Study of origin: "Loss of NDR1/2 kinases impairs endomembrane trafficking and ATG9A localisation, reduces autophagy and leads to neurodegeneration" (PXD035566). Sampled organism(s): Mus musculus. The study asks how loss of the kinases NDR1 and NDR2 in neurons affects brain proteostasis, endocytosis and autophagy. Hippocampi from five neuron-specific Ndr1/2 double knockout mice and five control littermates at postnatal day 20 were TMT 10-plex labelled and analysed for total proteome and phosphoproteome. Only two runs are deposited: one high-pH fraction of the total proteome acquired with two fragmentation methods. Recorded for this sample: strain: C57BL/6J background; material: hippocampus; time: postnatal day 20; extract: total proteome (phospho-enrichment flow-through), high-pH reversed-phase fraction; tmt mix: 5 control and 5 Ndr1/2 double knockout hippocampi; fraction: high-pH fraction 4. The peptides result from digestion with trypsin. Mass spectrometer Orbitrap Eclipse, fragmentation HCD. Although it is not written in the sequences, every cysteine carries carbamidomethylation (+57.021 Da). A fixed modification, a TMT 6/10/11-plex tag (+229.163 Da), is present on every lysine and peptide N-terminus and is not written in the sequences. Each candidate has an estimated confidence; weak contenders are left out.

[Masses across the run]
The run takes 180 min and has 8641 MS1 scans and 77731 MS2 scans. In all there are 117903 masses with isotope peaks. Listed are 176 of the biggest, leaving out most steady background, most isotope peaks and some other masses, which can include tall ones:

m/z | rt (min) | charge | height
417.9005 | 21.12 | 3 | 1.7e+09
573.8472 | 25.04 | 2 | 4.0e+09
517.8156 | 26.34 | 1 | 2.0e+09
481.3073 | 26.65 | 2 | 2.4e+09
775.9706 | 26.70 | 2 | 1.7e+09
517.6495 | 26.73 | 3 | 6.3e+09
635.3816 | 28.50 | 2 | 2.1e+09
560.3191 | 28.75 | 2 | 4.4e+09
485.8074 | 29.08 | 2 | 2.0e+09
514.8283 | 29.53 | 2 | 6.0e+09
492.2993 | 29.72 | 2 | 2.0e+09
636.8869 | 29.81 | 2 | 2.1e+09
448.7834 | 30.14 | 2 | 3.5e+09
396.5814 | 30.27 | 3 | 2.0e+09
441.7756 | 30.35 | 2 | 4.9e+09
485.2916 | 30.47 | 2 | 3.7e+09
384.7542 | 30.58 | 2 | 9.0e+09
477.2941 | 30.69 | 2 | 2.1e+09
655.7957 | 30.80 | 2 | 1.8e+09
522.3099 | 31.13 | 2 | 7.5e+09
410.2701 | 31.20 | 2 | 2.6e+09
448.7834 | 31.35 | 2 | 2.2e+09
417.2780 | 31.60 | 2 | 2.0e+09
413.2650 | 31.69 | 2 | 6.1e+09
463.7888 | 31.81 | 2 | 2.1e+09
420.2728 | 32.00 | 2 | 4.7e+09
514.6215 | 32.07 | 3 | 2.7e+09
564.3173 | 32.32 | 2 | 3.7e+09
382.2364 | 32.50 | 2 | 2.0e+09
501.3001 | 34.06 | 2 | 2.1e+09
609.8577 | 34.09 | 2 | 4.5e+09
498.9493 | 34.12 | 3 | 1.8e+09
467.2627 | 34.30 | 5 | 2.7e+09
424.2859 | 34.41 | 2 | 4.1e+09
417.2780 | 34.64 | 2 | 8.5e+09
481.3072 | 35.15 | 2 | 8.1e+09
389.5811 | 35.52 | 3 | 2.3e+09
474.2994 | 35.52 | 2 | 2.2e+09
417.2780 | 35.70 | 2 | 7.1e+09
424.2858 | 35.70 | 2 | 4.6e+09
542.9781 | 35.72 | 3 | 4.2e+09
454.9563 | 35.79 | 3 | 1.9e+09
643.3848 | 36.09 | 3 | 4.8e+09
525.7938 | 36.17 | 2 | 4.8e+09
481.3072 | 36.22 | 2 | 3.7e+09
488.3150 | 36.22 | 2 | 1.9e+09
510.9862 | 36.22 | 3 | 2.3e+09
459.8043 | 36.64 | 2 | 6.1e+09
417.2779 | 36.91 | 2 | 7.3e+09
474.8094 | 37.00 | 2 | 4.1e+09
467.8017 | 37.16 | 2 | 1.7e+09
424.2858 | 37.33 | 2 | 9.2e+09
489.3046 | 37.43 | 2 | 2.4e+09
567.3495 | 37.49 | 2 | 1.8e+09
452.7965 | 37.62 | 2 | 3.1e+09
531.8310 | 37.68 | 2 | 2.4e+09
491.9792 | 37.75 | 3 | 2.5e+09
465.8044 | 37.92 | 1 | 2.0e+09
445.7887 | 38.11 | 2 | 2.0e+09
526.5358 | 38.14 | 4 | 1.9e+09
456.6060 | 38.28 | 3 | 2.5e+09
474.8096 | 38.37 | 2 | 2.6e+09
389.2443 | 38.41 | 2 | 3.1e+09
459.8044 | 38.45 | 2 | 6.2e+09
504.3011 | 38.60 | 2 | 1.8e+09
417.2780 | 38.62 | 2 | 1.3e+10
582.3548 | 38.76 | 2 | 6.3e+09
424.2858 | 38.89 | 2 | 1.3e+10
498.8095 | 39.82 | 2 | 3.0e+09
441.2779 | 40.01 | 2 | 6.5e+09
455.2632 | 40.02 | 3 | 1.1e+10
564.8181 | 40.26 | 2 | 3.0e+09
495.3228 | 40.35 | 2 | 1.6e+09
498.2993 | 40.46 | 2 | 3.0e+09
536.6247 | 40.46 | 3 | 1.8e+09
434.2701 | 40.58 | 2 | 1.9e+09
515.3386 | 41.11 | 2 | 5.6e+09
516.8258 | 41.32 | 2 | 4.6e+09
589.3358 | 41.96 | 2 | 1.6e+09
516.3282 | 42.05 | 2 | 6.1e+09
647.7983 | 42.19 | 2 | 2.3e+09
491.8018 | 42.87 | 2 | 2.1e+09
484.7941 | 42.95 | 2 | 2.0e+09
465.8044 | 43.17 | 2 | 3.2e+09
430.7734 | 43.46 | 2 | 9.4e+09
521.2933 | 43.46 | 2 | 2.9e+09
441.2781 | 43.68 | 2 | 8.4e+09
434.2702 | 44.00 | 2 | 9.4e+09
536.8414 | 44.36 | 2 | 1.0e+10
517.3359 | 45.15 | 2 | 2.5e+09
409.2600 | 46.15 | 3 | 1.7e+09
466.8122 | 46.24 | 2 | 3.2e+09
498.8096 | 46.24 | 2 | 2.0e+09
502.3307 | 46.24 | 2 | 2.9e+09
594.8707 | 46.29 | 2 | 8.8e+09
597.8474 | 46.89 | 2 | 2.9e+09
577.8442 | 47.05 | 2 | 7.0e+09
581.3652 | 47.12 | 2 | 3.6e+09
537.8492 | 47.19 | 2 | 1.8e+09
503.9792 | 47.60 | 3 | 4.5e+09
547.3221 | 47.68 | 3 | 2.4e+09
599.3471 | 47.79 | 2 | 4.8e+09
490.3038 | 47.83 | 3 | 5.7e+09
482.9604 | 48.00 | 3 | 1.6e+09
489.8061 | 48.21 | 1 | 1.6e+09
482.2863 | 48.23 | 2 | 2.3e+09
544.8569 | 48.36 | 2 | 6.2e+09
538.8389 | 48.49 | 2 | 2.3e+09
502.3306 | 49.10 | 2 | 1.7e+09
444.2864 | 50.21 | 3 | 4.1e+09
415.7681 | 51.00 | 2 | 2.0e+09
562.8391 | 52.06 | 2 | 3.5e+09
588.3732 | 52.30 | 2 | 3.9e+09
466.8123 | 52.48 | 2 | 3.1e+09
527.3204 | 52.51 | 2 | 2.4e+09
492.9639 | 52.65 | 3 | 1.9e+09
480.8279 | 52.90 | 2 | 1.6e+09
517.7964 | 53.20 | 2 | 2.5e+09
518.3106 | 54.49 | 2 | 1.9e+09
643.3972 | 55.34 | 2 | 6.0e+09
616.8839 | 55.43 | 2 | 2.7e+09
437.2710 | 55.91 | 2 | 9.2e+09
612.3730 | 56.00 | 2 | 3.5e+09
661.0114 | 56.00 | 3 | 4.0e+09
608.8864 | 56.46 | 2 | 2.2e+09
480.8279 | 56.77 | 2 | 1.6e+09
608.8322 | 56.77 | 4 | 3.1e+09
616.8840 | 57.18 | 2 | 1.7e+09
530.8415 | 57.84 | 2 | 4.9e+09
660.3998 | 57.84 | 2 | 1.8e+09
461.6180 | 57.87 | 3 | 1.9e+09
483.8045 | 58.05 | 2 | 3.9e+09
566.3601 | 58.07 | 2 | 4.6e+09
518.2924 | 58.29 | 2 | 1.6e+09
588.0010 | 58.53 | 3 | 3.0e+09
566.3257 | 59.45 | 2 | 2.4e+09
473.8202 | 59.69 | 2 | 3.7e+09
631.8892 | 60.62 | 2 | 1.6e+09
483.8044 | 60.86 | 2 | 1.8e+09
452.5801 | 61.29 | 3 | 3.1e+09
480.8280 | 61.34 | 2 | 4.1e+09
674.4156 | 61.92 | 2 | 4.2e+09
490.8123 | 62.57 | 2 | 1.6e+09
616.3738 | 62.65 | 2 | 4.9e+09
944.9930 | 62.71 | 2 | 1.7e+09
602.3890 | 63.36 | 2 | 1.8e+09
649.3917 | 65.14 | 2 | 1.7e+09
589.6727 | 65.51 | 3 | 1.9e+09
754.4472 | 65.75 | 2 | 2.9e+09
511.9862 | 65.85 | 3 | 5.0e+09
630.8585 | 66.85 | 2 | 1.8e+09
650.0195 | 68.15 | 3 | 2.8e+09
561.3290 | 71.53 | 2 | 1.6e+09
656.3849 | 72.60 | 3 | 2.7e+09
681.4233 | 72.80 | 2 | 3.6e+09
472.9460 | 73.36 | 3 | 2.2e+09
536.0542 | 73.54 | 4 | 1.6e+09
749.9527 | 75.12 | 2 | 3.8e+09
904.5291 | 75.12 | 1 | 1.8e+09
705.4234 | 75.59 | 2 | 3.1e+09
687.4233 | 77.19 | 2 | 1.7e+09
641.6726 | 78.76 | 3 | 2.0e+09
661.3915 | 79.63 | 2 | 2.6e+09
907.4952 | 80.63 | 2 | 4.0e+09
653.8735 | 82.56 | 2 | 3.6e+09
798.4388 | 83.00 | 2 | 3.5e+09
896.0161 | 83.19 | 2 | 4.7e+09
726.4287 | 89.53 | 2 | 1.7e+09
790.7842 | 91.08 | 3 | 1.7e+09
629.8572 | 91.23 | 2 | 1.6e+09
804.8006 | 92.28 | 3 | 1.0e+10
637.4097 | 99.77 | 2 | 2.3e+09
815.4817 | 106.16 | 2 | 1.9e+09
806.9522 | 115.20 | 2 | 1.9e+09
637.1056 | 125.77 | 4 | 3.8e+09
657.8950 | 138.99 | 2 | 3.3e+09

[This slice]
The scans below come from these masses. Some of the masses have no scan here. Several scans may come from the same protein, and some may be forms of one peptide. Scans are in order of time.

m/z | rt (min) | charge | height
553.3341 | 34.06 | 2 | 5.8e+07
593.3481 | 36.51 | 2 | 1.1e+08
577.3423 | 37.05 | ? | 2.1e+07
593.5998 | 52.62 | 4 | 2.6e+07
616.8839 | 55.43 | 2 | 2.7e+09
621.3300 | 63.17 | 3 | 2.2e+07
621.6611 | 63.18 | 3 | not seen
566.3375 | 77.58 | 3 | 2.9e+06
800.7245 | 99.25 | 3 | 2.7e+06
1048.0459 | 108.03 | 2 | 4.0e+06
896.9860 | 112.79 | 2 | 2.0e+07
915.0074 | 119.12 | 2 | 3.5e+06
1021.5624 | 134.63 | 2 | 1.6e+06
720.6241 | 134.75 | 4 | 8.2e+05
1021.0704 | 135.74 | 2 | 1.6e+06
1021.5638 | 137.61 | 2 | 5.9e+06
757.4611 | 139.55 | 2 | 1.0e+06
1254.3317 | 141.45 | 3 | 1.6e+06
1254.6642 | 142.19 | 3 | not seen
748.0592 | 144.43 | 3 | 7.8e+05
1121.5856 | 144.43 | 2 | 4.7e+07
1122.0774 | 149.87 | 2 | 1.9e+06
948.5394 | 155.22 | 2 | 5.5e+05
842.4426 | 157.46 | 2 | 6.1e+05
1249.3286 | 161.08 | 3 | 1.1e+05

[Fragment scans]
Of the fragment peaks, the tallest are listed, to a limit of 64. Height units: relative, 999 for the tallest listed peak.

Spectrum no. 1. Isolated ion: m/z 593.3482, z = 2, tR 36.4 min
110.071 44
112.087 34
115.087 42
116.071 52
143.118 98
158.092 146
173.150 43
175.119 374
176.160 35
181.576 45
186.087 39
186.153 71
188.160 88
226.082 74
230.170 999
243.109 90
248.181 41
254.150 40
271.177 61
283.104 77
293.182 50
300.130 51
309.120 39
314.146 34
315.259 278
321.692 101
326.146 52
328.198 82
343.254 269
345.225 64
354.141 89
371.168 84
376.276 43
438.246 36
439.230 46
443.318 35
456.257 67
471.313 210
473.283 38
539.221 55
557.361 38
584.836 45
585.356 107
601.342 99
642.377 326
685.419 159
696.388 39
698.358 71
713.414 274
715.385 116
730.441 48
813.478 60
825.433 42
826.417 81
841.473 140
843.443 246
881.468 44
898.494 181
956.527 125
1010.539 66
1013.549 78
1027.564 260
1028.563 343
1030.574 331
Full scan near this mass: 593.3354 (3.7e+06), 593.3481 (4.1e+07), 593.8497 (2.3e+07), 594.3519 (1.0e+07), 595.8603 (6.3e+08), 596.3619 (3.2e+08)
Fragment annotation: 175.119 y1 +R | 345.225 y3 +GI | 473.283 y4 +Q | 601.342 y6 +GA | 715.385 y7 +N | 843.443 y8 +Q | 343.254 b1 +I | 471.313 b2 +Q | 585.356 b3 +N | 642.377 b4 +G | 713.414 b5 +A | 841.473 b6 +Q | 898.494 b7 +G | 158.092 y1-NH3 | 271.177 y2-NH3 | 328.198 y3-NH3 | 456.257 y4-NH3 | 698.358 y7-NH3 | 826.417 y8-NH3 | 696.388 b5-NH3 | 881.468 b7-NH3 | 315.259 a1 | 443.318 a2 | 557.361 a3 | 685.419 a5 | 813.478 a6 | 584.836 prec-NH3^2+ | 186.087 int. QG | 243.109 int. QN | 300.130 int. QNG | 314.146 int. GAQG | 371.168 int. QNGA | 112.087 imm R-NH3 | 230.170 tag ion
Candidates, best first:
- IQNGAQGIR (prob. 99%)
Protein: Heterogeneous nuclear ribonucleoprotein H (Hnrnph1, O35737)

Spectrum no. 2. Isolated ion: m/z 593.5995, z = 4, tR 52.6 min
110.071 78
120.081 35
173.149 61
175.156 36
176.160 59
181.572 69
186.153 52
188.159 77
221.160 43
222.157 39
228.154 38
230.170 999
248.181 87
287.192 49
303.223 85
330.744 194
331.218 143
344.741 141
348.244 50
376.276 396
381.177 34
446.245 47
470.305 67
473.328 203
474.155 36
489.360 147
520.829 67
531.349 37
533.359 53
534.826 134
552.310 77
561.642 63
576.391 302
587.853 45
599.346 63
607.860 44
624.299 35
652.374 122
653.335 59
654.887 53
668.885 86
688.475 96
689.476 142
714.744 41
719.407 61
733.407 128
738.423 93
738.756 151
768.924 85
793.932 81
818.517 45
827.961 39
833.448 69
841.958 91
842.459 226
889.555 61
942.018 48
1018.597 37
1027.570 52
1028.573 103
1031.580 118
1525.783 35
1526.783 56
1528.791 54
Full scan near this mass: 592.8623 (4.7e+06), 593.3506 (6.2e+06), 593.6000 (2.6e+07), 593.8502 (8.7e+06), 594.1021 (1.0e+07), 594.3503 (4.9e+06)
Fragment annotation: 376.276 y1 +K | 489.360 y2 +L | 576.391 y3 +S | 689.476 y4 +I | 818.517 y5 +E | 889.555 y6 +A | 1018.597 y7 +E | 587.853 y8^2+ +R | 652.374 y9^2+ +E | 793.932 y12^2+ +PGE | 842.459 y13^2+ +P | 331.218 b1 +T | 688.475 b2 +K | 344.741 b2^2+ | 470.305 b5^2+ +PPG | 534.826 b6^2+ +E | 599.346 b7^2+ +E | 841.958 b11^2+ | 561.642 b11^3+ | 942.018 b13^2+ +IS | 668.885 b8-NH3^2+ | 733.407 b9-NH3^2+ | 768.924 b10-NH3^2+ | 833.448 b11-NH3^2+ | 303.223 a1 | 381.177 int. PPGE | 230.170 tag ion
Candidates, best first:
- TKPPGEEREAEISLK (prob. 99%)
Protein: PC4 and SFRS1-interacting protein (Psip1, Q99JF8)

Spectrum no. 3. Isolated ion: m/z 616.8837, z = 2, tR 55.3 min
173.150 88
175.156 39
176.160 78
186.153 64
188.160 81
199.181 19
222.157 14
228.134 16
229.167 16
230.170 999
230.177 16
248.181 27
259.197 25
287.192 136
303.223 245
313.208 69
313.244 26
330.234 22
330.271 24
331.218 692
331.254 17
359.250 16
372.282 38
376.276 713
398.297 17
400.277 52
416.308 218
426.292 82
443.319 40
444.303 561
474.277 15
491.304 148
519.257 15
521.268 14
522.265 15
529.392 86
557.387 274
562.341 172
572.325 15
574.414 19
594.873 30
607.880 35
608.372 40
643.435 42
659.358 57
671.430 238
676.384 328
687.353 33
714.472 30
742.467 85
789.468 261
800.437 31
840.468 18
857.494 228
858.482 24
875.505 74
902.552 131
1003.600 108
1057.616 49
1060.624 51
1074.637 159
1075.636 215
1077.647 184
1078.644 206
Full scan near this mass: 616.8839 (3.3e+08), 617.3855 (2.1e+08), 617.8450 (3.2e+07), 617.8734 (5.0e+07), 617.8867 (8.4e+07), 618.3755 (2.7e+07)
Fragment annotation: 376.276 y1 +K | 491.304 y2 +D | 562.341 y3 +A | 676.384 y4 +N | 789.468 y5 +I | 902.552 y6 +I | 331.218 b1 +T | 444.303 b2 +I | 557.387 b3 +I | 671.430 b4 +N | 742.467 b5 +A | 857.494 b6 +D | 359.250 y1-NH3 | 474.277 y2-NH3 | 659.358 y4-NH3 | 426.292 b2-H2O | 840.468 b6-NH3 | 303.223 a1 | 416.308 a2 | 529.392 a3 | 643.435 a4 | 714.472 a5 | 607.880 prec-H2O^2+ | 608.372 prec-NH3^2+ | 228.134 int. IN | 230.170 tag ion
Candidates, best first:
- TIINADK (prob. 99%)
Protein: Calcineurin subunit B type 1 (Ppp3r1, Q63810)

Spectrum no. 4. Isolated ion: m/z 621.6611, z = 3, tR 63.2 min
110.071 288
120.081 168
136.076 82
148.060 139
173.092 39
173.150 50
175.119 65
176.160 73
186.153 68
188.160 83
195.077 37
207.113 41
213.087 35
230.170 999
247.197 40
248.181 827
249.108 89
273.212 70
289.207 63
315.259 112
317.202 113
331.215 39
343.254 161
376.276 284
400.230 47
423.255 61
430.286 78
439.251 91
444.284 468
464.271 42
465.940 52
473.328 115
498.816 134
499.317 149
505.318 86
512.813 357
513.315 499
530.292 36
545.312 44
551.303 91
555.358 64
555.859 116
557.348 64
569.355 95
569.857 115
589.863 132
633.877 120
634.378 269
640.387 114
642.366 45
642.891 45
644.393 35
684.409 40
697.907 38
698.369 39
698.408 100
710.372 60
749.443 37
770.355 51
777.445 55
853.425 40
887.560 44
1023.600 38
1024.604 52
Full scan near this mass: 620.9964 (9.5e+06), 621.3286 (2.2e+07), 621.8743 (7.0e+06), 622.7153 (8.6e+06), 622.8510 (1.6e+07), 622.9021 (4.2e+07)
Fragment annotation: 376.276 y1 +K | 505.318 y2 +E | 331.215 y3^2+ +R | 439.251 y5^2+ +SE | 317.202 b1 +S | 464.271 b2 +F | 551.303 b3 +S | 698.369 b4 +F | 644.393 y3-NH3 | 289.207 a1 | 120.081 imm F | 230.170 tag ion
Candidates, best first:
- SFSFTADSEREK as its M+1 isotope (prob. 90%)
Protein: Arf-GAP with Rho-GAP domain, ANK repeat and PH domain-containing protein 2 (Arap2, Q8BZ05)

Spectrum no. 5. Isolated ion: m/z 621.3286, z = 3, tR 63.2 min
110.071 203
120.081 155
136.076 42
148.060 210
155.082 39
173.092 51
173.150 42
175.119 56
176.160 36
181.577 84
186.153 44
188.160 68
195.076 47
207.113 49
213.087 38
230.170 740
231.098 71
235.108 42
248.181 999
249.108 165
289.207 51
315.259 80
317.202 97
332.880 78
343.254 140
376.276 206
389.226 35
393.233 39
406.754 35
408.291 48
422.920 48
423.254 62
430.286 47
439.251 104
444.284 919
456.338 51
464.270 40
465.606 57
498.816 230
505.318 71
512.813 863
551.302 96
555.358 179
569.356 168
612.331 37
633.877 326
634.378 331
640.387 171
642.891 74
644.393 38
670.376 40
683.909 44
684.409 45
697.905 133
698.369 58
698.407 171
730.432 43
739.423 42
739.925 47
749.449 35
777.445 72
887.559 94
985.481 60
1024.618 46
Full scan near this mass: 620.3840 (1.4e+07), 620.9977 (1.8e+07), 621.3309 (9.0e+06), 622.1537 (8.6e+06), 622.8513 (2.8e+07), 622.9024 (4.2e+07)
Fragment annotation: 376.276 y1 +K | 505.318 y2 +E | 439.251 y5^2+ +SER | 317.202 b1 +S | 464.270 b2 +F | 551.302 b3 +S | 698.369 b4 +F | 985.481 b7 +TAD | 644.393 y3-NH3 | 289.207 a1 | 670.376 a4 | 120.081 imm F | 230.170 tag ion
Candidates, best first:
- SFSFTADSEREK (prob. 90%)
Protein: Arf-GAP with Rho-GAP domain, ANK repeat and PH domain-containing protein 2 (Arap2, Q8BZ05)

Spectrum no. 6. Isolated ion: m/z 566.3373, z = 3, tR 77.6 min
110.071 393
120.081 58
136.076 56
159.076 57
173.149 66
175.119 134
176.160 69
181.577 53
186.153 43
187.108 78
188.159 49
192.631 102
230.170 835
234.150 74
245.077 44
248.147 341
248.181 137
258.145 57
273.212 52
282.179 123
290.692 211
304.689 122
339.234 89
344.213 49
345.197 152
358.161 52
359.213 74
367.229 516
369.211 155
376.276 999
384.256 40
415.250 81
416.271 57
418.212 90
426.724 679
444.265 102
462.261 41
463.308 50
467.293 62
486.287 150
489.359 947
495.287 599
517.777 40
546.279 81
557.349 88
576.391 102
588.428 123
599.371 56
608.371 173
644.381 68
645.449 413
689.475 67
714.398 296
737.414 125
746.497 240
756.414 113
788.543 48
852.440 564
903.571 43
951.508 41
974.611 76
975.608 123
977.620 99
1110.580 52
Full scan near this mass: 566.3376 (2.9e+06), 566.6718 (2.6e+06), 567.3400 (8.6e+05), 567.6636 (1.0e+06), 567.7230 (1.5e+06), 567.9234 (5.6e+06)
Fragment annotation: 376.276 y1 +K | 489.359 y2 +L | 588.428 y3 +V | 645.449 y4 +G | 746.497 y5 +T | 444.265 y10^3+ | 367.229 b1 +H | 495.287 b2 +Q | 248.147 b2^2+ | 608.371 b3 +L | 304.689 b3^2+ | 737.414 b4 +E | 369.211 b4^2+ | 852.440 b5 +D | 426.724 b5^2+ | 951.508 b6 +V | 418.212 b5-NH3^2+ | 517.777 b7-H2O^2+ | 339.234 a1 | 467.293 a2 | 159.076 int. TG | 245.077 int. ED | 258.145 int. VTG | 358.161 int. LED | 110.071 imm H | 230.170 tag ion
Candidates, best first:
- HQLEDVTGVLK (prob. 99%)
Protein: Arf-GAP with Rho-GAP domain, ANK repeat and PH domain-containing protein 2 (Arap2, Q8BZ05)

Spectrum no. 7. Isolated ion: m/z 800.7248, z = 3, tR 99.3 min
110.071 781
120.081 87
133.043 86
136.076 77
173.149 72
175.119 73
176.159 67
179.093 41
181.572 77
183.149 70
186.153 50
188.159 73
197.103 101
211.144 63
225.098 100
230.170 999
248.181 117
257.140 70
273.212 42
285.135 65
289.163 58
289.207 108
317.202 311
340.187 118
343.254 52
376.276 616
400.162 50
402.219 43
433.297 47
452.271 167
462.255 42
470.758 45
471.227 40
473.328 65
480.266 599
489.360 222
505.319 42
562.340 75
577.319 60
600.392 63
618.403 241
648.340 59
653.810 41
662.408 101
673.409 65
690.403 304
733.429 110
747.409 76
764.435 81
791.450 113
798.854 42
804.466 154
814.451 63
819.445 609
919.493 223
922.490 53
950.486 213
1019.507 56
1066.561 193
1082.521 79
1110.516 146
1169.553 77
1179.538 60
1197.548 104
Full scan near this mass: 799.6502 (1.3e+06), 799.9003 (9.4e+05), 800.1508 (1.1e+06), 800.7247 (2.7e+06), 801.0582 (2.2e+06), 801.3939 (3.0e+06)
Fragment annotation: 376.276 y1 +K | 489.360 y2 +I | 618.403 y3 +E | 733.429 y4 +D | 804.466 y5 +A | 919.493 y6 +D | 1066.561 y7 +F | 317.202 b1 +S | 480.266 b2 +Y | 577.319 b3 +P | 690.403 b4 +L | 819.445 b5 +E | 950.486 b6 +M | 1110.516 b7 +C | 1197.548 b8 +S | 798.854 b11^2+ +HFD | 600.392 y3-H2O | 462.255 b2-H2O | 1179.538 b8-H2O | 289.207 a1 | 452.271 a2 | 662.408 a4 | 791.450 a5 | 922.490 a6 | 1082.521 a7 | 1169.553 a8 | 183.149 int. PL-CO | 197.103 int. SH-CO | 211.144 int. PL | 225.098 int. SH | 257.140 int. HF-CO | 285.135 int. HF | 340.187 int. PLE | 400.162 int. HFD | 471.227 int. PLEM | 110.071 imm H | 120.081 imm F | 133.043 imm C(cam) | 136.076 imm Y | 230.170 tag ion
Candidates, best first:
- SYPLEMCSHFDADEIK (prob. 99%)
Protein: Calcineurin subunit B type 1 (Ppp3r1, Q63810)

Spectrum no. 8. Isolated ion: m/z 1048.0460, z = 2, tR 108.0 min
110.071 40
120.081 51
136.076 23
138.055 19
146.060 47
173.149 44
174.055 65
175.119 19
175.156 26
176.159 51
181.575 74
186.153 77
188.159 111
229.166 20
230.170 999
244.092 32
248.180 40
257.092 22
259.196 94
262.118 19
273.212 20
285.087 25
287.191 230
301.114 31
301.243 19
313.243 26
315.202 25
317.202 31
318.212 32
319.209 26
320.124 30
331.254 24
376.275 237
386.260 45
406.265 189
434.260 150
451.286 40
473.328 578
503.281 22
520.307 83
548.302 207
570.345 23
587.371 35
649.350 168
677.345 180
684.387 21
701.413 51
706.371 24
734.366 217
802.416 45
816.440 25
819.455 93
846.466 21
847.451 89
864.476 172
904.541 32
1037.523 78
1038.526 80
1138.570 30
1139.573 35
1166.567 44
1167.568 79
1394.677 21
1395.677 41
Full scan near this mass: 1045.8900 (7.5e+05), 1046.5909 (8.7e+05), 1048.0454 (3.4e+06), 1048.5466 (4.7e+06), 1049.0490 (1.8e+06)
Fragment annotation: 376.275 y1 +K | 473.328 y2 +P | 587.371 y3 +N | 701.413 y4 +N | 816.440 y5 +D | 287.191 b1 +G | 434.260 b2 +F | 548.302 b3 +N | 677.345 b4 +E | 734.366 b5 +G | 847.451 b6 +L | 1037.523 b7 +W[+3.9949] | 1166.567 b8 +E | 1394.677 b10 +ID | 570.345 y3-NH3 | 684.387 y4-NH3 | 259.196 a1 | 406.265 a2 | 520.307 a3 | 649.350 a4 | 706.371 a5 | 819.455 a6 | 1138.570 a8 | 244.092 int. NE | 262.118 int. FN | 301.114 int. NEG | 320.124 int. W[+3.9949]E | 120.081 imm F | 230.170 tag ion | 1038.526 b7 M+1 | 1139.573 a8 M+1
Candidates, best first:
- GFNEGLW[+3.9949]EIDNNPK (prob. 90%)
Protein: PC4 and SFRS1-interacting protein (Psip1, Q99JF8)

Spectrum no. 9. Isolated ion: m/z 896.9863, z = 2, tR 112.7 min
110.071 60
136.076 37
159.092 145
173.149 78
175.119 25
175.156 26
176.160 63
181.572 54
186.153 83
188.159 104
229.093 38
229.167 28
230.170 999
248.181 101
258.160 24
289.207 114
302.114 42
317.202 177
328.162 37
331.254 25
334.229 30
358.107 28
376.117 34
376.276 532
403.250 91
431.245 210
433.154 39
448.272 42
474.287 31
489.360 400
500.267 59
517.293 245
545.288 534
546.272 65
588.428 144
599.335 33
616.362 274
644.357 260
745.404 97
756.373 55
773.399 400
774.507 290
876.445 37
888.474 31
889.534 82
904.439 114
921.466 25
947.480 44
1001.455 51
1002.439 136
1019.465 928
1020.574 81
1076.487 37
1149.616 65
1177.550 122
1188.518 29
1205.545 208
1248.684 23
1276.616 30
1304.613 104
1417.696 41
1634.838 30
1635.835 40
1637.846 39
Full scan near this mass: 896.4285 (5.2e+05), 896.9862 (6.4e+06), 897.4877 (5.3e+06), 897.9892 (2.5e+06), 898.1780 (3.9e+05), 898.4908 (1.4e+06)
Fragment annotation: 376.276 y1 +K | 489.360 y2 +L | 588.428 y3 +V | 774.507 y4 +W | 889.534 y5 +D | 1020.574 y6 +M | 1149.616 y7 +E | 1248.684 y8 +V | 317.202 b1 +S | 431.245 b2 +N | 545.288 b3 +N | 644.357 b4 +V | 773.399 b5 +E | 904.439 b6 +M | 1019.465 b7 +D | 1205.545 b8 +W | 1304.613 b9 +V | 1417.696 b10 +L | 756.373 b5-NH3 | 1001.455 b7-H2O | 1002.439 b7-NH3 | 1188.518 b8-NH3 | 289.207 a1 | 403.250 a2 | 517.293 a3 | 616.362 a4 | 745.404 a5 | 876.445 a6 | 1177.550 a8 | 1276.616 a9 | 888.474 prec-NH3^2+ | 229.093 int. NN | 302.114 int. DW | 328.162 int. NNV | 358.107 int. EMD-H2O | 376.117 int. EMD | 433.154 int. MDW | 159.092 imm W | 230.170 tag ion
Candidates, best first:
- SNNVEMDWVLK (prob. 99%)
Protein: Heterogeneous nuclear ribonucleoprotein H (Hnrnph1, O35737)

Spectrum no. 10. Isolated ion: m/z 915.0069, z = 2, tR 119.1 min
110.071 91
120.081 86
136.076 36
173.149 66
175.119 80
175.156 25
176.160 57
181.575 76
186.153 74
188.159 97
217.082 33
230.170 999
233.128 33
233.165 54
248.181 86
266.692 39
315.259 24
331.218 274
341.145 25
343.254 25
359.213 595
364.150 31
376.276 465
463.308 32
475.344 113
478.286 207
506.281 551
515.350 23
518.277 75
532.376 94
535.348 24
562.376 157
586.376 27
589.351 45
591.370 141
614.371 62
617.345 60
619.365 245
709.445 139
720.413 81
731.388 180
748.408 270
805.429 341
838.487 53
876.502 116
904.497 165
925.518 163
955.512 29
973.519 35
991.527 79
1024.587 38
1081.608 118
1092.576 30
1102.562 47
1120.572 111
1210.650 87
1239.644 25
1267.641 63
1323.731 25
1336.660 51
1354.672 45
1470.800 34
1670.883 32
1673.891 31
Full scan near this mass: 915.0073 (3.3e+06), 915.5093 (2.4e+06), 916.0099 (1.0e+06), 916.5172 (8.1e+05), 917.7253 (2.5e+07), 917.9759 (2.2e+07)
Fragment annotation: 376.276 y1 +K | 475.344 y2 +V | 562.376 y3 +S | 709.445 y4 +F | 838.487 y5 +Q[+0.9840] | 925.518 y6 +S | 1024.587 y7 +V | 1081.608 y8 +G | 1210.650 y9 +E | 1323.731 y10 +I | 1470.800 y11 +F | 359.213 b1 +E | 506.281 b2 +F | 619.365 b3 +I | 748.408 b4 +E | 805.429 b5 +G | 904.497 b6 +V | 991.527 b7 +S | 1120.572 b8 +Q[+0.9840] | 1267.641 b9 +F | 1354.672 b10 +S | 973.519 b7-H2O | 1102.562 b8-H2O | 1336.660 b10-H2O | 331.218 a1 | 478.286 a2 | 591.370 a3 | 720.413 a4 | 876.502 a6 | 1092.576 a8 | 1239.644 a9 | 217.082 int. SQ[+0.9840] | 364.150 int. SQ[+0.9840]F | 120.081 imm F | 230.170 tag ion
Candidates, best first:
- EFIEGVSQ[+0.9840]FSVK (prob. 99%)
Protein: Calcineurin subunit B type 1 (Ppp3r1, Q63810)

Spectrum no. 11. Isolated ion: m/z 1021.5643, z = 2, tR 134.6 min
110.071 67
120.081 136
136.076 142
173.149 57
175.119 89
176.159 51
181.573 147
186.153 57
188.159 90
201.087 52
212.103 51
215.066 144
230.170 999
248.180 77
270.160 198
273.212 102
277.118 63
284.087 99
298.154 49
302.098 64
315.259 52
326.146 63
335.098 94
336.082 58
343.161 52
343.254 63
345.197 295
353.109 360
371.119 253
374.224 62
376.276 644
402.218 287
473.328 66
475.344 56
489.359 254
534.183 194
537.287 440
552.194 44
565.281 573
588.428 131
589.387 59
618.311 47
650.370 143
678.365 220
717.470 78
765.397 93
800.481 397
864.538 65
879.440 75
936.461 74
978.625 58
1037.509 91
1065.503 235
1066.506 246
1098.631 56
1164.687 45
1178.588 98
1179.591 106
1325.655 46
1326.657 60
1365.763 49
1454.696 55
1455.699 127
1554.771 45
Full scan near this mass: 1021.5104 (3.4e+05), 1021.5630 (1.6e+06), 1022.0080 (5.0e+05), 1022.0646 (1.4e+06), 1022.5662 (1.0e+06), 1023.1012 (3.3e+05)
Fragment annotation: 376.276 y1 +K | 489.359 y2 +L | 588.428 y3 +V | 717.470 y4 +Q[+0.9840] | 864.538 y5 +F | 345.197 b1 +D | 402.218 b2 +G | 565.281 b3 +Y | 678.365 b4 +I | 765.397 b5 +S | 879.440 b6 +N | 936.461 b7 +G | 1065.503 b8 +E | 1178.588 b9 +L | 1325.655 b10 +F | 1454.696 b11 +Q[+0.9840] | 374.224 a2 | 537.287 a3 | 650.370 a4 | 1037.509 a8 | 277.118 int. FQ[+0.9840] | 120.081 imm F | 136.076 imm Y | 230.170 tag ion | 1066.506 b8 M+1 | 1179.591 b9 M+1 | 1326.657 b10 M+1
Candidates, best first:
- DGYISNGELFQ[+0.9840]VLK (prob. 99%)
Protein: Calcineurin subunit B type 1 (Ppp3r1, Q63810)

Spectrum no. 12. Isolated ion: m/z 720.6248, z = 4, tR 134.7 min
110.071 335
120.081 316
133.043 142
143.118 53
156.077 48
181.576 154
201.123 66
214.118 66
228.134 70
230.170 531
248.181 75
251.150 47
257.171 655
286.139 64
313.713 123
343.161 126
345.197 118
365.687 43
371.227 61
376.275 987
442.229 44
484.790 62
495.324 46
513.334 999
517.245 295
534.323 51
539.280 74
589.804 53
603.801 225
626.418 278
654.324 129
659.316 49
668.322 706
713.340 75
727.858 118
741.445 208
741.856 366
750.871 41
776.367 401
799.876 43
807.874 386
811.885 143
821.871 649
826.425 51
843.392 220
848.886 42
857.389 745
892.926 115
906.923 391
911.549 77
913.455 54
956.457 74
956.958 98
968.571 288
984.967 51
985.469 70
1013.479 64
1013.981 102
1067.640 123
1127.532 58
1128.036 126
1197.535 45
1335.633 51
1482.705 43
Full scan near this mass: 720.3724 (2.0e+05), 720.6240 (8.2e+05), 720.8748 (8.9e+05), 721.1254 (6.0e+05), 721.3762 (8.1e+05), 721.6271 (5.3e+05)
Fragment annotation: 376.275 y1 +K | 513.334 y2 +H | 257.171 y2^2+ | 626.418 y3 +I | 313.713 y3^2+ | 741.445 y4 +D | 371.227 y4^2+ | 911.549 y6 +GL | 968.571 y7 +G | 484.790 y7^2+ | 1067.640 y8 +V | 534.323 y8^2+ | 345.197 b1 +D | 517.245 b3 +GD | 365.687 b5^2+ +GR | 539.280 b8^2+ +ISF | 603.801 b9^2+ +E | 1335.633 b10 +E | 668.322 b10^2+ | 1482.705 b11 +F | 741.856 b11^2+ | 821.871 b12^2+ +C | 857.389 b13^2+ +A | 906.923 b14^2+ +V | 956.457 b15^2+ +V | 984.967 b16^2+ +G | 1013.479 b17^2+ +G | 1127.532 b19^2+ +LD | 495.324 y2-H2O | 713.340 b5-NH3 | 826.425 b6-NH3 | 913.455 b7-NH3 | 659.316 b10-H2O^2+ | 201.123 int. IS | 214.118 int. VGG | 228.134 int. GGL | 251.150 int. IH | 286.139 int. GLD | 343.161 int. GGLD | 110.071 imm H | 120.081 imm F | 133.043 imm C(cam) | 230.170 tag ion | 956.958 b15^2+ M+1 | 985.469 b16^2+ M+1 | 1013.981 b17^2+ M+1 | 1128.036 b19^2+ M+1
Candidates, best first:
- DGDGRISFEEFCAVVGGLDIHK (prob. 99%)
Protein: Calcineurin subunit B type 1 (Ppp3r1, Q63810)

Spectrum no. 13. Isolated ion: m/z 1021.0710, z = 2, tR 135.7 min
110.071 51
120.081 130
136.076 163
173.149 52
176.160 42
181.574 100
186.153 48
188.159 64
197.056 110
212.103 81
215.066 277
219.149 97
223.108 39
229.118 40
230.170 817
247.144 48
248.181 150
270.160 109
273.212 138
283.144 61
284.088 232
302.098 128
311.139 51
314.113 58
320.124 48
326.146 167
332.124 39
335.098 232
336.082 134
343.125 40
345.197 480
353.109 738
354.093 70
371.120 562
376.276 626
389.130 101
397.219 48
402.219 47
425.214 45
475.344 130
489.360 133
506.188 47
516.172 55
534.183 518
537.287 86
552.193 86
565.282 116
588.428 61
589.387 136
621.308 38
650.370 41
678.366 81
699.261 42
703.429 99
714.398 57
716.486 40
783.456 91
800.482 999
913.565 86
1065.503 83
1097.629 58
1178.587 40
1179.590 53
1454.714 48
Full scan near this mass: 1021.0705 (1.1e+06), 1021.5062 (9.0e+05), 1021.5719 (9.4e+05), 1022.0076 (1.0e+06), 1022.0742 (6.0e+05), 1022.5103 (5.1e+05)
Against scan 11, this peptide measures about 0.99 Da lighter. Recurring here: that scan's b2, b3, b4, b8, b9, y1, y2 and y3. Moved by the same mass: that scan's y4 to 716.486.
Fragment annotation: 376.276 y1 +K | 489.360 y2 +L | 588.428 y3 +V | 716.486 y4 +Q | 345.197 b1 +D | 402.219 b2 +G | 565.282 b3 +Y | 678.366 b4 +I | 1065.503 b8 | 1178.587 b9 +L | 537.287 a3 | 650.370 a4 | 120.081 imm F | 136.076 imm Y | 230.170 tag ion | 1179.590 b9 M+1
Candidates, best first:
- DGYISNGELFQVLK (prob. 99%)
Protein: Calcineurin subunit B type 1 (Ppp3r1, Q63810)

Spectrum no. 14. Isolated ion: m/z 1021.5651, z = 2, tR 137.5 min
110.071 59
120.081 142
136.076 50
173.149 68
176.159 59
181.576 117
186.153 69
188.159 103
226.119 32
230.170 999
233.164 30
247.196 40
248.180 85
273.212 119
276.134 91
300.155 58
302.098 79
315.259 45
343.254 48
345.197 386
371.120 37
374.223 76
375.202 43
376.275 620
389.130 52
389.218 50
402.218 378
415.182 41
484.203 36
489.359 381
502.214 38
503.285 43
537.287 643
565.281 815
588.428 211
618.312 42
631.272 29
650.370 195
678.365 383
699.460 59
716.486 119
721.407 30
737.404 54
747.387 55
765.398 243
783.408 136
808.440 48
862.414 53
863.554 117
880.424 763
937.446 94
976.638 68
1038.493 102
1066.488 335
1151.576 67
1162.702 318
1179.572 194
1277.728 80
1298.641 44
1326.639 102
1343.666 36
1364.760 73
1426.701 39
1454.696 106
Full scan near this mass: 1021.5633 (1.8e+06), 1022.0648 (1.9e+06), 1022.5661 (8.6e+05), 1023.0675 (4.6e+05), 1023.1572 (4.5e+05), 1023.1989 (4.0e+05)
Same precursor as scan 11, but 3 min later. A modification may sit on another residue here, which would move the fragments between the two sites. Recurring here: that scan's b2, b3, b4, b5, b11, y1, y2 and y3.
Fragment annotation: 376.275 y1 +K | 489.359 y2 +L | 588.428 y3 +V | 716.486 y4 +Q | 863.554 y5 +F | 976.638 y6 +L | 1162.702 y8 +GE | 1277.728 y9 +N[+0.9840] | 1364.760 y10 +S | 345.197 b1 +D | 402.218 b2 +G | 565.281 b3 +Y | 678.365 b4 +I | 765.398 b5 +S | 880.424 b6 +N[+0.9840] | 937.446 b7 +G | 1066.488 b8 +E | 1179.572 b9 +L | 1326.639 b10 +F | 1454.696 b11 +Q | 699.460 y4-NH3 | 747.387 b5-H2O | 862.414 b6-H2O | 374.223 a2 | 537.287 a3 | 650.370 a4 | 737.404 a5 | 1038.493 a8 | 1151.576 a9 | 1298.641 a10 | 1426.701 a11 | 276.134 int. FQ | 300.155 int. GEL | 302.098 int. N[+0.9840]GE | 375.202 int. FQV | 389.130 int. SN[+0.9840]GE | 389.218 int. LFQ | 415.182 int. N[+0.9840]GEL | 120.081 imm F | 136.076 imm Y | 230.170 tag ion
Candidates, best first:
- DGYISN[+0.9840]GELFQVLK (prob. 99%)
Protein: Calcineurin subunit B type 1 (Ppp3r1, Q63810)

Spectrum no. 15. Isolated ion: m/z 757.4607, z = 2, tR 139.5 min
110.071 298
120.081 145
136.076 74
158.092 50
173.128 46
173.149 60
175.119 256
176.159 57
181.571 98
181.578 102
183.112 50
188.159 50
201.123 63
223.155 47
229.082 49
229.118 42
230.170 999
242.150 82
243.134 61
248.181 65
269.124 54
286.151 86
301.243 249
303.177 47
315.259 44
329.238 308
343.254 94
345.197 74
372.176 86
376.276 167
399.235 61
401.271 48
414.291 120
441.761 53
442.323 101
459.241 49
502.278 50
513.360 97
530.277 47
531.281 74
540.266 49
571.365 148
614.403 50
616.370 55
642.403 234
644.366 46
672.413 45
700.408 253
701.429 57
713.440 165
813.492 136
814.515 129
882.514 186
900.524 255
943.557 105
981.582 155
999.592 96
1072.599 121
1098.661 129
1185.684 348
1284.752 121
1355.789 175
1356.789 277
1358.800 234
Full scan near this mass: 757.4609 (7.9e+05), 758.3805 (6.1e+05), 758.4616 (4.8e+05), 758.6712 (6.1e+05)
Fragment annotation: 175.119 y1 +R | 303.177 y2 +Q | 614.403 y5 +VVL | 701.429 y6 +S | 814.515 y7 +L | 943.557 y8 +E | 1072.599 y9 +E | 1185.684 y10 +I | 329.238 b1 +V | 442.323 b2 +I | 571.365 b3 +E | 700.408 b4 +E | 813.492 b5 +L | 900.524 b6 +S | 999.592 b7 +V | 1098.661 b8 +V | 158.092 y1-NH3 | 286.151 y2-NH3 | 399.235 y3-NH3 | 882.514 b6-H2O | 981.582 b7-H2O | 301.243 a1 | 672.413 a4 | 173.128 int. LS-CO | 183.112 int. LS-H2O | 201.123 int. LS | 242.150 int. LQ | 243.134 int. IE | 372.176 int. IEE | 230.170 tag ion
Candidates, best first:
- VIEELSVVLQR (prob. 99%)
Protein: Arf-GAP with Rho-GAP domain, ANK repeat and PH domain-containing protein 2 (Arap2, Q8BZ05)

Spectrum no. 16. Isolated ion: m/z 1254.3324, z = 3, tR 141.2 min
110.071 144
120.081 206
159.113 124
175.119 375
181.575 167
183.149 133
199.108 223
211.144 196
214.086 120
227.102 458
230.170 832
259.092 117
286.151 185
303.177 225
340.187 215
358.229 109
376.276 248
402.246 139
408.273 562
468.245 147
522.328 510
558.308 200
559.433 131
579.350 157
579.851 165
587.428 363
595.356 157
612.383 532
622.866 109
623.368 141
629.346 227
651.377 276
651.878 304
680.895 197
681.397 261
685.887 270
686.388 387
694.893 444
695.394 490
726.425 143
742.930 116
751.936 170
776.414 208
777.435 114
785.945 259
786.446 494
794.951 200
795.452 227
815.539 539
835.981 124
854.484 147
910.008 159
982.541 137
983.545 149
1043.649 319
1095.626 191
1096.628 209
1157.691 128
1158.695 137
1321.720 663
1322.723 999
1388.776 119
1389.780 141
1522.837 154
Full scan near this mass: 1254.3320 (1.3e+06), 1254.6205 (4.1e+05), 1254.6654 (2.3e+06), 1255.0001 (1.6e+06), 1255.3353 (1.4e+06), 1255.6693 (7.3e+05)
Fragment annotation: 175.119 y1 +R | 303.177 y2 +Q | 402.246 y3 +V | 612.383 y5 +PL | 726.425 y6 +N | 854.484 y7 +Q | 982.541 y8 +Q | 1095.626 y9 +L | 1321.720 y11 +PE | 587.428 b1 +K | 815.539 b3 +LD | 408.273 b3^2+ | 1043.649 b5 +LD | 522.328 b5^2+ | 1157.691 b6 +N | 579.350 b6^2+ | 622.866 b7^2+ +S | 651.377 b8^2+ +G | 1388.776 b9 +S | 694.893 b9^2+ | 794.951 b11^2+ +LS | 286.151 y2-NH3 | 595.356 y5-NH3 | 685.887 b9-H2O^2+ | 785.945 b11-H2O^2+ | 559.433 a1 | 183.149 int. LP-CO | 199.108 int. PE-CO | 211.144 int. LP | 227.102 int. PE | 259.092 int. EE | 340.187 int. LPE | 468.245 int. PELQ | 120.081 imm F | 230.170 tag ion | 579.851 b6^2+ M+1 | 623.368 b7^2+ M+1 | 651.878 b8^2+ M+1 | 686.388 b9-H2O^2+ M+1 | 695.394 b9^2+ M+1 | 795.452 b11^2+ M+1 | 983.545 y8 M+1 | 1096.628 y9 M+1 | 1158.695 b6 M+1 | 1322.723 y11 M+1 | 1389.780 b9 M+1
Candidates, best first:
- KLDLDNSGSLSVEEFM[+15.9949]SLPELQQNPLVQR (prob. 99%)
Protein: Calcineurin subunit B type 1 (Ppp3r1, Q63810)

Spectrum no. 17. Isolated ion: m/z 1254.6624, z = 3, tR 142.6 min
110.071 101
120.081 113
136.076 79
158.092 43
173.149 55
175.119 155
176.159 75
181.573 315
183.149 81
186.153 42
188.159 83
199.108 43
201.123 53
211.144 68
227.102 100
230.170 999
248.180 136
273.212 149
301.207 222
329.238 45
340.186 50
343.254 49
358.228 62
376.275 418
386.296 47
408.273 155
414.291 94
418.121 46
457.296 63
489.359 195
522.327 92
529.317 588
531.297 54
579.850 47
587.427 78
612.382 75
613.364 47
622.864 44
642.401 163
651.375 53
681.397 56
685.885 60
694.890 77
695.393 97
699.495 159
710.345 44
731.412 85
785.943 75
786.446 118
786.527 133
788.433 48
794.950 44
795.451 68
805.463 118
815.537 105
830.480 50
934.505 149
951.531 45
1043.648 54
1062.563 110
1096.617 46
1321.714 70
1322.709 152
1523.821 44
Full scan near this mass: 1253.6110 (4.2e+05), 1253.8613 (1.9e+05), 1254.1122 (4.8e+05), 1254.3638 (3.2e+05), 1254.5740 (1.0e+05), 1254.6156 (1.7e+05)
Fragment annotation: 175.119 y1 +R | 613.364 y5 | 1096.617 y9 | 1322.709 y11 +PE | 587.427 b1 +K | 815.537 b3 +LD | 408.273 b3^2+ | 1043.648 b5 +LD | 522.327 b5^2+ | 622.864 b7^2+ +NS | 651.375 b8^2+ +G | 694.890 b9^2+ +S | 794.950 b11^2+ +LS | 158.092 y1-NH3 | 685.885 b9-H2O^2+ | 785.943 b11-H2O^2+ | 340.186 int. LPE | 710.345 int. PELQQN | 120.081 imm F | 230.170 tag ion | 695.393 b9^2+ M+1 | 786.446 b11-H2O^2+ M+1 | 795.451 b11^2+ M+1
Candidates, best first:
- KLDLDNSGSLSVEEFM[+15.9949]SLPELQQNPLVQ[+0.9840]R (prob. 30%)
- KLDLDNSGSLSVEEFM[+15.9949]SLPELQ[+0.9840]QNPLVQR (prob. 20%)
- KLDLDNSGSLSVEEFM[+15.9949]SLPELQQ[+0.9840]NPLVQR (prob. 20%)
- KLDLDNSGSLSVEEFM[+15.9949]SLPELQQN[+0.9840]PLVQR (prob. 10%)
The doubt is over which residue is modified.
Protein: Calcineurin subunit B type 1 (Ppp3r1, Q63810), if the peptide is right

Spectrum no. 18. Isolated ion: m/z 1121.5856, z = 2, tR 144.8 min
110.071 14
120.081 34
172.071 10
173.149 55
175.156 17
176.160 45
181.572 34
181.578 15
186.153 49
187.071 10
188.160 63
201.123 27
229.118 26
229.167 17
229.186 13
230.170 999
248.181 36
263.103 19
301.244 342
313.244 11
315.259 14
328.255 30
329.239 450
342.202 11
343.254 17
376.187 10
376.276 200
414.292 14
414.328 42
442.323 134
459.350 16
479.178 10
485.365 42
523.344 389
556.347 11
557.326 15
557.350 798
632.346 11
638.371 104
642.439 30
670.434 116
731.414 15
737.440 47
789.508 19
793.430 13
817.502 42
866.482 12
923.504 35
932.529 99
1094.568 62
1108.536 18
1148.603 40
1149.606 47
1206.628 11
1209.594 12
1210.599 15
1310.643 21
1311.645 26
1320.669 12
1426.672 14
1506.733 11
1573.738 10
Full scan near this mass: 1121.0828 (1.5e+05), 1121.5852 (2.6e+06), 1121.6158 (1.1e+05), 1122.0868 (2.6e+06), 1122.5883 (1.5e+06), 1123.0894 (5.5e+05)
Fragment annotation: 376.276 y1 +K | 523.344 y2 +F | 638.371 y3 +D | 737.440 y4 +V | 866.482 y5 +E | 923.504 y6 +G | 1094.568 y8 +GN | 1209.594 y9 +D | 1310.643 y10 +T | 329.239 b1 +V | 442.323 b2 +I | 557.350 b3 +D | 670.434 b4 +I | 817.502 b5 +F | 932.529 b6 +D | 1148.603 b8 +TD | 301.244 a1 | 414.328 a2 | 642.439 a4 | 789.508 a5 | 172.071 int. GN | 187.071 int. GE | 201.123 int. ID-CO | 229.118 int. ID | 263.103 int. FD | 342.202 int. IDI | 376.187 int. DIF | 479.178 int. FDTD | 120.081 imm F | 230.170 tag ion | 1149.606 b8 M+1 | 1210.599 y9 M+1 | 1311.645 y10 M+1
Candidates, best first:
- VIDIFDTDGNGEVDFK (prob. 99%)
Protein: Calcineurin subunit B type 1 (Ppp3r1, Q63810)

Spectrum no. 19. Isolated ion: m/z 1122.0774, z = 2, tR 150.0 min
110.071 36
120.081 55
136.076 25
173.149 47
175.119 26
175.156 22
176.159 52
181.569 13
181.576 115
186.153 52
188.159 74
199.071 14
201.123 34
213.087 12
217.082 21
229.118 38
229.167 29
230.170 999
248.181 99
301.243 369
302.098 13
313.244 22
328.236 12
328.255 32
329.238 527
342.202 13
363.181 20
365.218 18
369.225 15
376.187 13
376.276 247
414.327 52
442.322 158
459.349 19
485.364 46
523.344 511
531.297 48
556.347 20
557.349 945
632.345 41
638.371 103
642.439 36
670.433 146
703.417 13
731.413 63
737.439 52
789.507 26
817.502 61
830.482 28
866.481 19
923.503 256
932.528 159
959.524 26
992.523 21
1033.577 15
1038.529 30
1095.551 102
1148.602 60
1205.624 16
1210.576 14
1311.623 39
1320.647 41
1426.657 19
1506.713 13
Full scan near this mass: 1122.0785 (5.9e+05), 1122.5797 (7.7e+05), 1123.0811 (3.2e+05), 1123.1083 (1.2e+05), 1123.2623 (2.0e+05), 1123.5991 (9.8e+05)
Compared with scan 18, this peptide measures about 0.98 Da heavier. Recurring here: scan 18's b6, b8, y1, y2, y3, y4, y5 and y6. Shifted by that mass: scan 18's y8 to 1095.551, y9 to 1210.576, y10 to 1311.623.
Fragment annotation: 376.276 y1 +K | 523.344 y2 +F | 638.371 y3 +D | 737.439 y4 +V | 866.481 y5 +E | 923.503 y6 +G | 1038.529 y7 +N[+0.9840] | 1095.551 y8 +G | 1210.576 y9 +D | 1311.623 y10 +T | 1426.657 y11 +D | 329.238 b1 +V | 442.322 b2 +I | 557.349 b3 +D | 670.433 b4 +I | 817.502 b5 +F | 932.528 b6 +D | 1033.577 b7 +T | 1148.602 b8 +D | 1205.624 b9 +G | 1320.647 b10 +N[+0.9840] | 1506.713 b12 +GE | 301.243 a1 | 414.327 a2 | 642.439 a4 | 789.507 a5 | 199.071 int. DT-H2O | 201.123 int. ID-CO | 217.082 int. DT | 229.118 int. ID | 302.098 int. N[+0.9840]GE | 342.202 int. IDI | 376.187 int. DIF | 120.081 imm F | 230.170 tag ion
Candidates, best first:
- VIDIFDTDGN[+0.9840]GEVDFK (prob. 99%)
Protein: Calcineurin subunit B type 1 (Ppp3r1, Q63810)

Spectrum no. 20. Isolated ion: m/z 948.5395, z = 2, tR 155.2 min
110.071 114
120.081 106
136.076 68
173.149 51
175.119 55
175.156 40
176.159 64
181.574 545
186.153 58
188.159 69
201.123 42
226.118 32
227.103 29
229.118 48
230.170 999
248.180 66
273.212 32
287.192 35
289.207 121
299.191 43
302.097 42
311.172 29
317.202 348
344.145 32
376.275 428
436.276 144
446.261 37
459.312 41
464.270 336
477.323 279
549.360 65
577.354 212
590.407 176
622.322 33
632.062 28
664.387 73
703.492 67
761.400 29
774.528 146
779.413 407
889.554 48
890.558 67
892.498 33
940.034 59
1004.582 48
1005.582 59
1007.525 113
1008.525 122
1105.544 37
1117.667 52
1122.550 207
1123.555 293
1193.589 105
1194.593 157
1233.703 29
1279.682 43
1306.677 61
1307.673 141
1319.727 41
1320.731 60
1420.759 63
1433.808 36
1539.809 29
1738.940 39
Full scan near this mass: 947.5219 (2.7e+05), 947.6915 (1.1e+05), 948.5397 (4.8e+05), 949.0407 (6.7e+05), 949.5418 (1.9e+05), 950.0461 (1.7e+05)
Fragment annotation: 376.275 y1 +K | 477.323 y2 +T | 590.407 y3 +L | 703.492 y4 +L | 774.528 y5 +A | 889.554 y6 +D | 1004.582 y7 +D | 1117.667 y8 +I | 1319.727 y10 +SD | 317.202 b1 +S | 464.270 b2 +F | 577.354 b3 +L | 664.387 b4 +S | 779.413 b5 +D | 892.498 b6 +I | 1007.525 b7 +D | 1122.550 b8 +D | 1193.589 b9 +A | 1306.677 b10 +L | 459.312 y2-H2O | 446.261 b2-H2O | 761.400 b5-H2O | 289.207 a1 | 436.276 a2 | 549.360 a3 | 940.034 prec-NH3^2+ | 201.123 int. LS | 229.118 int. DI | 302.097 int. DDA | 344.145 int. DID | 120.081 imm F | 230.170 tag ion | 1005.582 y7 M+1 | 1008.525 b7 M+1 | 1320.731 y10 M+1
Candidates, best first:
- SFLSDIDDALLTK (prob. 99%)
Protein: Arf-GAP with Rho-GAP domain, ANK repeat and PH domain-containing protein 2 (Arap2, Q8BZ05)

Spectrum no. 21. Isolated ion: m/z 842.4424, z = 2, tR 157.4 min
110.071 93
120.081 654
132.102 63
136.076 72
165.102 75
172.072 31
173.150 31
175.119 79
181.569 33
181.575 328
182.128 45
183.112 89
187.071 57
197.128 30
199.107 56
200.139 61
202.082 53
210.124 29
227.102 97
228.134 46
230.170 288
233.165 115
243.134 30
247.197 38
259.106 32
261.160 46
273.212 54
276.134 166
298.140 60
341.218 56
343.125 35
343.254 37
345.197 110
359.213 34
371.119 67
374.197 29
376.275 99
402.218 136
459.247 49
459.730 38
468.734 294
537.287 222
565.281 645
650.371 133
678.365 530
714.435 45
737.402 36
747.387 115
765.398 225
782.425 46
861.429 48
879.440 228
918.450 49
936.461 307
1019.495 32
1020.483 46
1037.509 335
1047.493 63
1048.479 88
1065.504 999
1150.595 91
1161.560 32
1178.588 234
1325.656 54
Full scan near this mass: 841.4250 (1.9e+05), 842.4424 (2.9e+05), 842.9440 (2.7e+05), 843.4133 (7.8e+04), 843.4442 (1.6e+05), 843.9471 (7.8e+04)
Relative to scan 13, this peptide measures about 357.26 Da lighter. Shared peaks include scan 13's b1, b2, b3, b4, b8 and b9. Moved by the same mass: that scan's y2 to 132.102 (y1 here).
Fragment annotation: 132.102 y1 +L | 345.197 b1 +D | 402.218 b2 +G | 565.281 b3 +Y | 678.365 b4 +I | 765.398 b5 +S | 879.440 b6 +N | 936.461 b7 +G | 1065.504 b8 +E | 1178.588 b9 +L | 1325.656 b10 +F | 341.218 y3-H2O | 747.387 b5-H2O | 861.429 b6-H2O | 918.450 b7-H2O | 1047.493 b8-H2O | 1048.479 b8-NH3 | 1161.560 b9-NH3 | 537.287 a3 | 650.371 a4 | 737.402 a5 | 1037.509 a8 | 1150.595 a9 | 172.072 int. NG | 187.071 int. GE | 200.139 int. QV-CO | 202.082 int. SN | 228.134 int. QV | 233.165 int. LF-CO | 243.134 int. EL | 261.160 int. LF | 276.134 int. FQ | 120.081 imm F | 136.076 imm Y | 230.170 tag ion
Candidates, best first:
- DGYISNGELFQVL (prob. 99%)
Protein: Calcineurin subunit B type 1 (Ppp3r1, Q63810)

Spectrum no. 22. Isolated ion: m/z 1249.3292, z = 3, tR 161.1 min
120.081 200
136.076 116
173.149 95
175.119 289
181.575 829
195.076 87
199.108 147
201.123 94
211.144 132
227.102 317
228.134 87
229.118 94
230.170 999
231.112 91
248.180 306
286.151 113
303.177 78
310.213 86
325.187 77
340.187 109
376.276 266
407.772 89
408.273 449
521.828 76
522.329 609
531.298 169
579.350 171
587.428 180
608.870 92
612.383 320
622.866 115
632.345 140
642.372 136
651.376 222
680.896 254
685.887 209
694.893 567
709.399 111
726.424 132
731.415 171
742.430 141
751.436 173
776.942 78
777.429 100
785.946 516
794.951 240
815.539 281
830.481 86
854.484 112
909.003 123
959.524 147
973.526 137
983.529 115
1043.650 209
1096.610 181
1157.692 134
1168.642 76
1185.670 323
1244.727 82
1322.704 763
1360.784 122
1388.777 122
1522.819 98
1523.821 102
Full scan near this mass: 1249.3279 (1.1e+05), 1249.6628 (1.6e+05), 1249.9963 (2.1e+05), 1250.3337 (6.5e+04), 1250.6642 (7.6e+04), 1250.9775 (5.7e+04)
Compared with scan 16, the neutral mass is about 15.01 Da lighter. The peaks in common include scan 16's b9, b9^2+, b11^2+, y1, y2, y5, y6 and y7.
Fragment annotation: 175.119 y1 +R | 303.177 y2 +Q | 612.383 y5 +PLV | 726.424 y6 +N | 854.484 y7 +Q | 983.529 y8 +Q[+0.9840] | 1096.610 y9 +L | 1322.704 y11 +PE | 1522.819 y13 +SL | 587.428 b1 +K | 815.539 b3 +LD | 408.273 b3^2+ | 1043.650 b5 +LD | 522.329 b5^2+ | 1157.692 b6 +N | 579.350 b6^2+ | 1244.727 b7 +S | 622.866 b7^2+ | 651.376 b8^2+ +G | 1388.777 b9 +S | 694.893 b9^2+ | 751.436 b10^2+ +L | 794.951 b11^2+ +S | 909.003 b13^2+ +VE | 973.526 b14^2+ +E | 286.151 y2-NH3 | 709.399 y6-NH3 | 642.372 b8-H2O^2+ | 685.887 b9-H2O^2+ | 742.430 b10-H2O^2+ | 785.946 b11-H2O^2+ | 1360.784 a9 | 199.108 int. PE-CO | 201.123 int. SL | 211.144 int. LP | 227.102 int. PE | 228.134 int. VQ | 229.118 int. LD | 310.213 int. PLV | 325.187 int. NPL | 340.187 int. LPE | 120.081 imm F | 230.170 tag ion | 1523.821 y13 M+1
Candidates, best first:
- KLDLDNSGSLSVEEFMSLPELQ[+0.9840]QNPLVQR (prob. 90%)
- KLDLDNSGSLSVEEFMSLPELQQ[+0.9840]NPLVQR (prob. 5%)
The doubt is over which residue is modified.
Protein: Calcineurin subunit B type 1 (Ppp3r1, Q63810)

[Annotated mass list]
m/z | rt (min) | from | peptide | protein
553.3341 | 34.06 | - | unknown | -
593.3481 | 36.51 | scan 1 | IQNGAQGIR | Hnrnph1
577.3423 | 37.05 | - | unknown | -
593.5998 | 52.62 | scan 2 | TKPPGEEREAEISLK | Psip1
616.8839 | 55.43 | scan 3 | TIINADK | Ppp3r1
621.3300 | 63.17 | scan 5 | SFSFTADSEREK | Arap2
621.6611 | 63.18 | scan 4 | SFSFTADSEREK as its M+1 isotope | Arap2
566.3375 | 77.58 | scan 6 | HQLEDVTGVLK | Arap2
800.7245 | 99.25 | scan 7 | SYPLEMCSHFDADEIK | Ppp3r1
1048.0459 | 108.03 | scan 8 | GFNEGLW[+3.9949]EIDNNPK | Psip1
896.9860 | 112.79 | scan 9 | SNNVEMDWVLK | Hnrnph1
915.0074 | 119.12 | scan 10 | EFIEGVSQ[+0.9840]FSVK | Ppp3r1
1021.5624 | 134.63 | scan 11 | DGYISNGELFQ[+0.9840]VLK | Ppp3r1
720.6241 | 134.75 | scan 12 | DGDGRISFEEFCAVVGGLDIHK | Ppp3r1
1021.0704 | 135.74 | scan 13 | DGYISNGELFQVLK | Ppp3r1
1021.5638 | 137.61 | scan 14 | DGYISN[+0.9840]GELFQVLK | Ppp3r1
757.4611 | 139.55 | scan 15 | VIEELSVVLQR | Arap2
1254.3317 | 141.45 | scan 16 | KLDLDNSGSLSVEEFM[+15.9949]SLPELQQNPLVQR | Ppp3r1
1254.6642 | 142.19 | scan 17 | KLDLDNSGSLSVEEFM[+15.9949]SLPELQQNPLVQ[+0.9840]R (only a guess) | Ppp3r1, if the peptide is right
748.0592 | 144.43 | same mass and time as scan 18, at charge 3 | VIDIFDTDGNGEVDFK | Ppp3r1
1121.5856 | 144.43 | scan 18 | VIDIFDTDGNGEVDFK | Ppp3r1
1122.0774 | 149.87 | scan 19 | VIDIFDTDGN[+0.9840]GEVDFK | Ppp3r1
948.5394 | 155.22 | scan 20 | SFLSDIDDALLTK | Arap2
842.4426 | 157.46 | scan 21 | DGYISNGELFQVL | Ppp3r1
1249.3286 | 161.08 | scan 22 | KLDLDNSGSLSVEEFMSLPELQ[+0.9840]QNPLVQR (site uncertain) | Ppp3r1

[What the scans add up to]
- Scans 1 and 9: 2 peptides of Heterogeneous nuclear ribonucleoprotein H (Hnrnph1, O35737). These scans cover residues 36-44 and 88-98 of its 449 residues.
- Scans 2 and 8: 2 peptides of PC4 and SFRS1-interacting protein (Psip1, Q99JF8). These scans cover residues 76-89 and 508-522 of its 528 residues.
- Scans 3, 7, 10, 11, 12, 13, 14, 16, 18, 19, 21 and 22: 8 peptides of Calcineurin subunit B type 1 (Ppp3r1, Q63810). These scans cover residues 6-21, 29-85, 104-117 and 136-164 of its 170 residues. Scan 17 may belong here too.
- Scans 4, 5, 6, 15 and 20: 4 peptides of Arf-GAP with Rho-GAP domain, ANK repeat and PH domain-containing protein 2 (Arap2, Q8BZ05). These scans cover residues 654-665, 1178-1201 and 1674-1684 of its 1703 residues.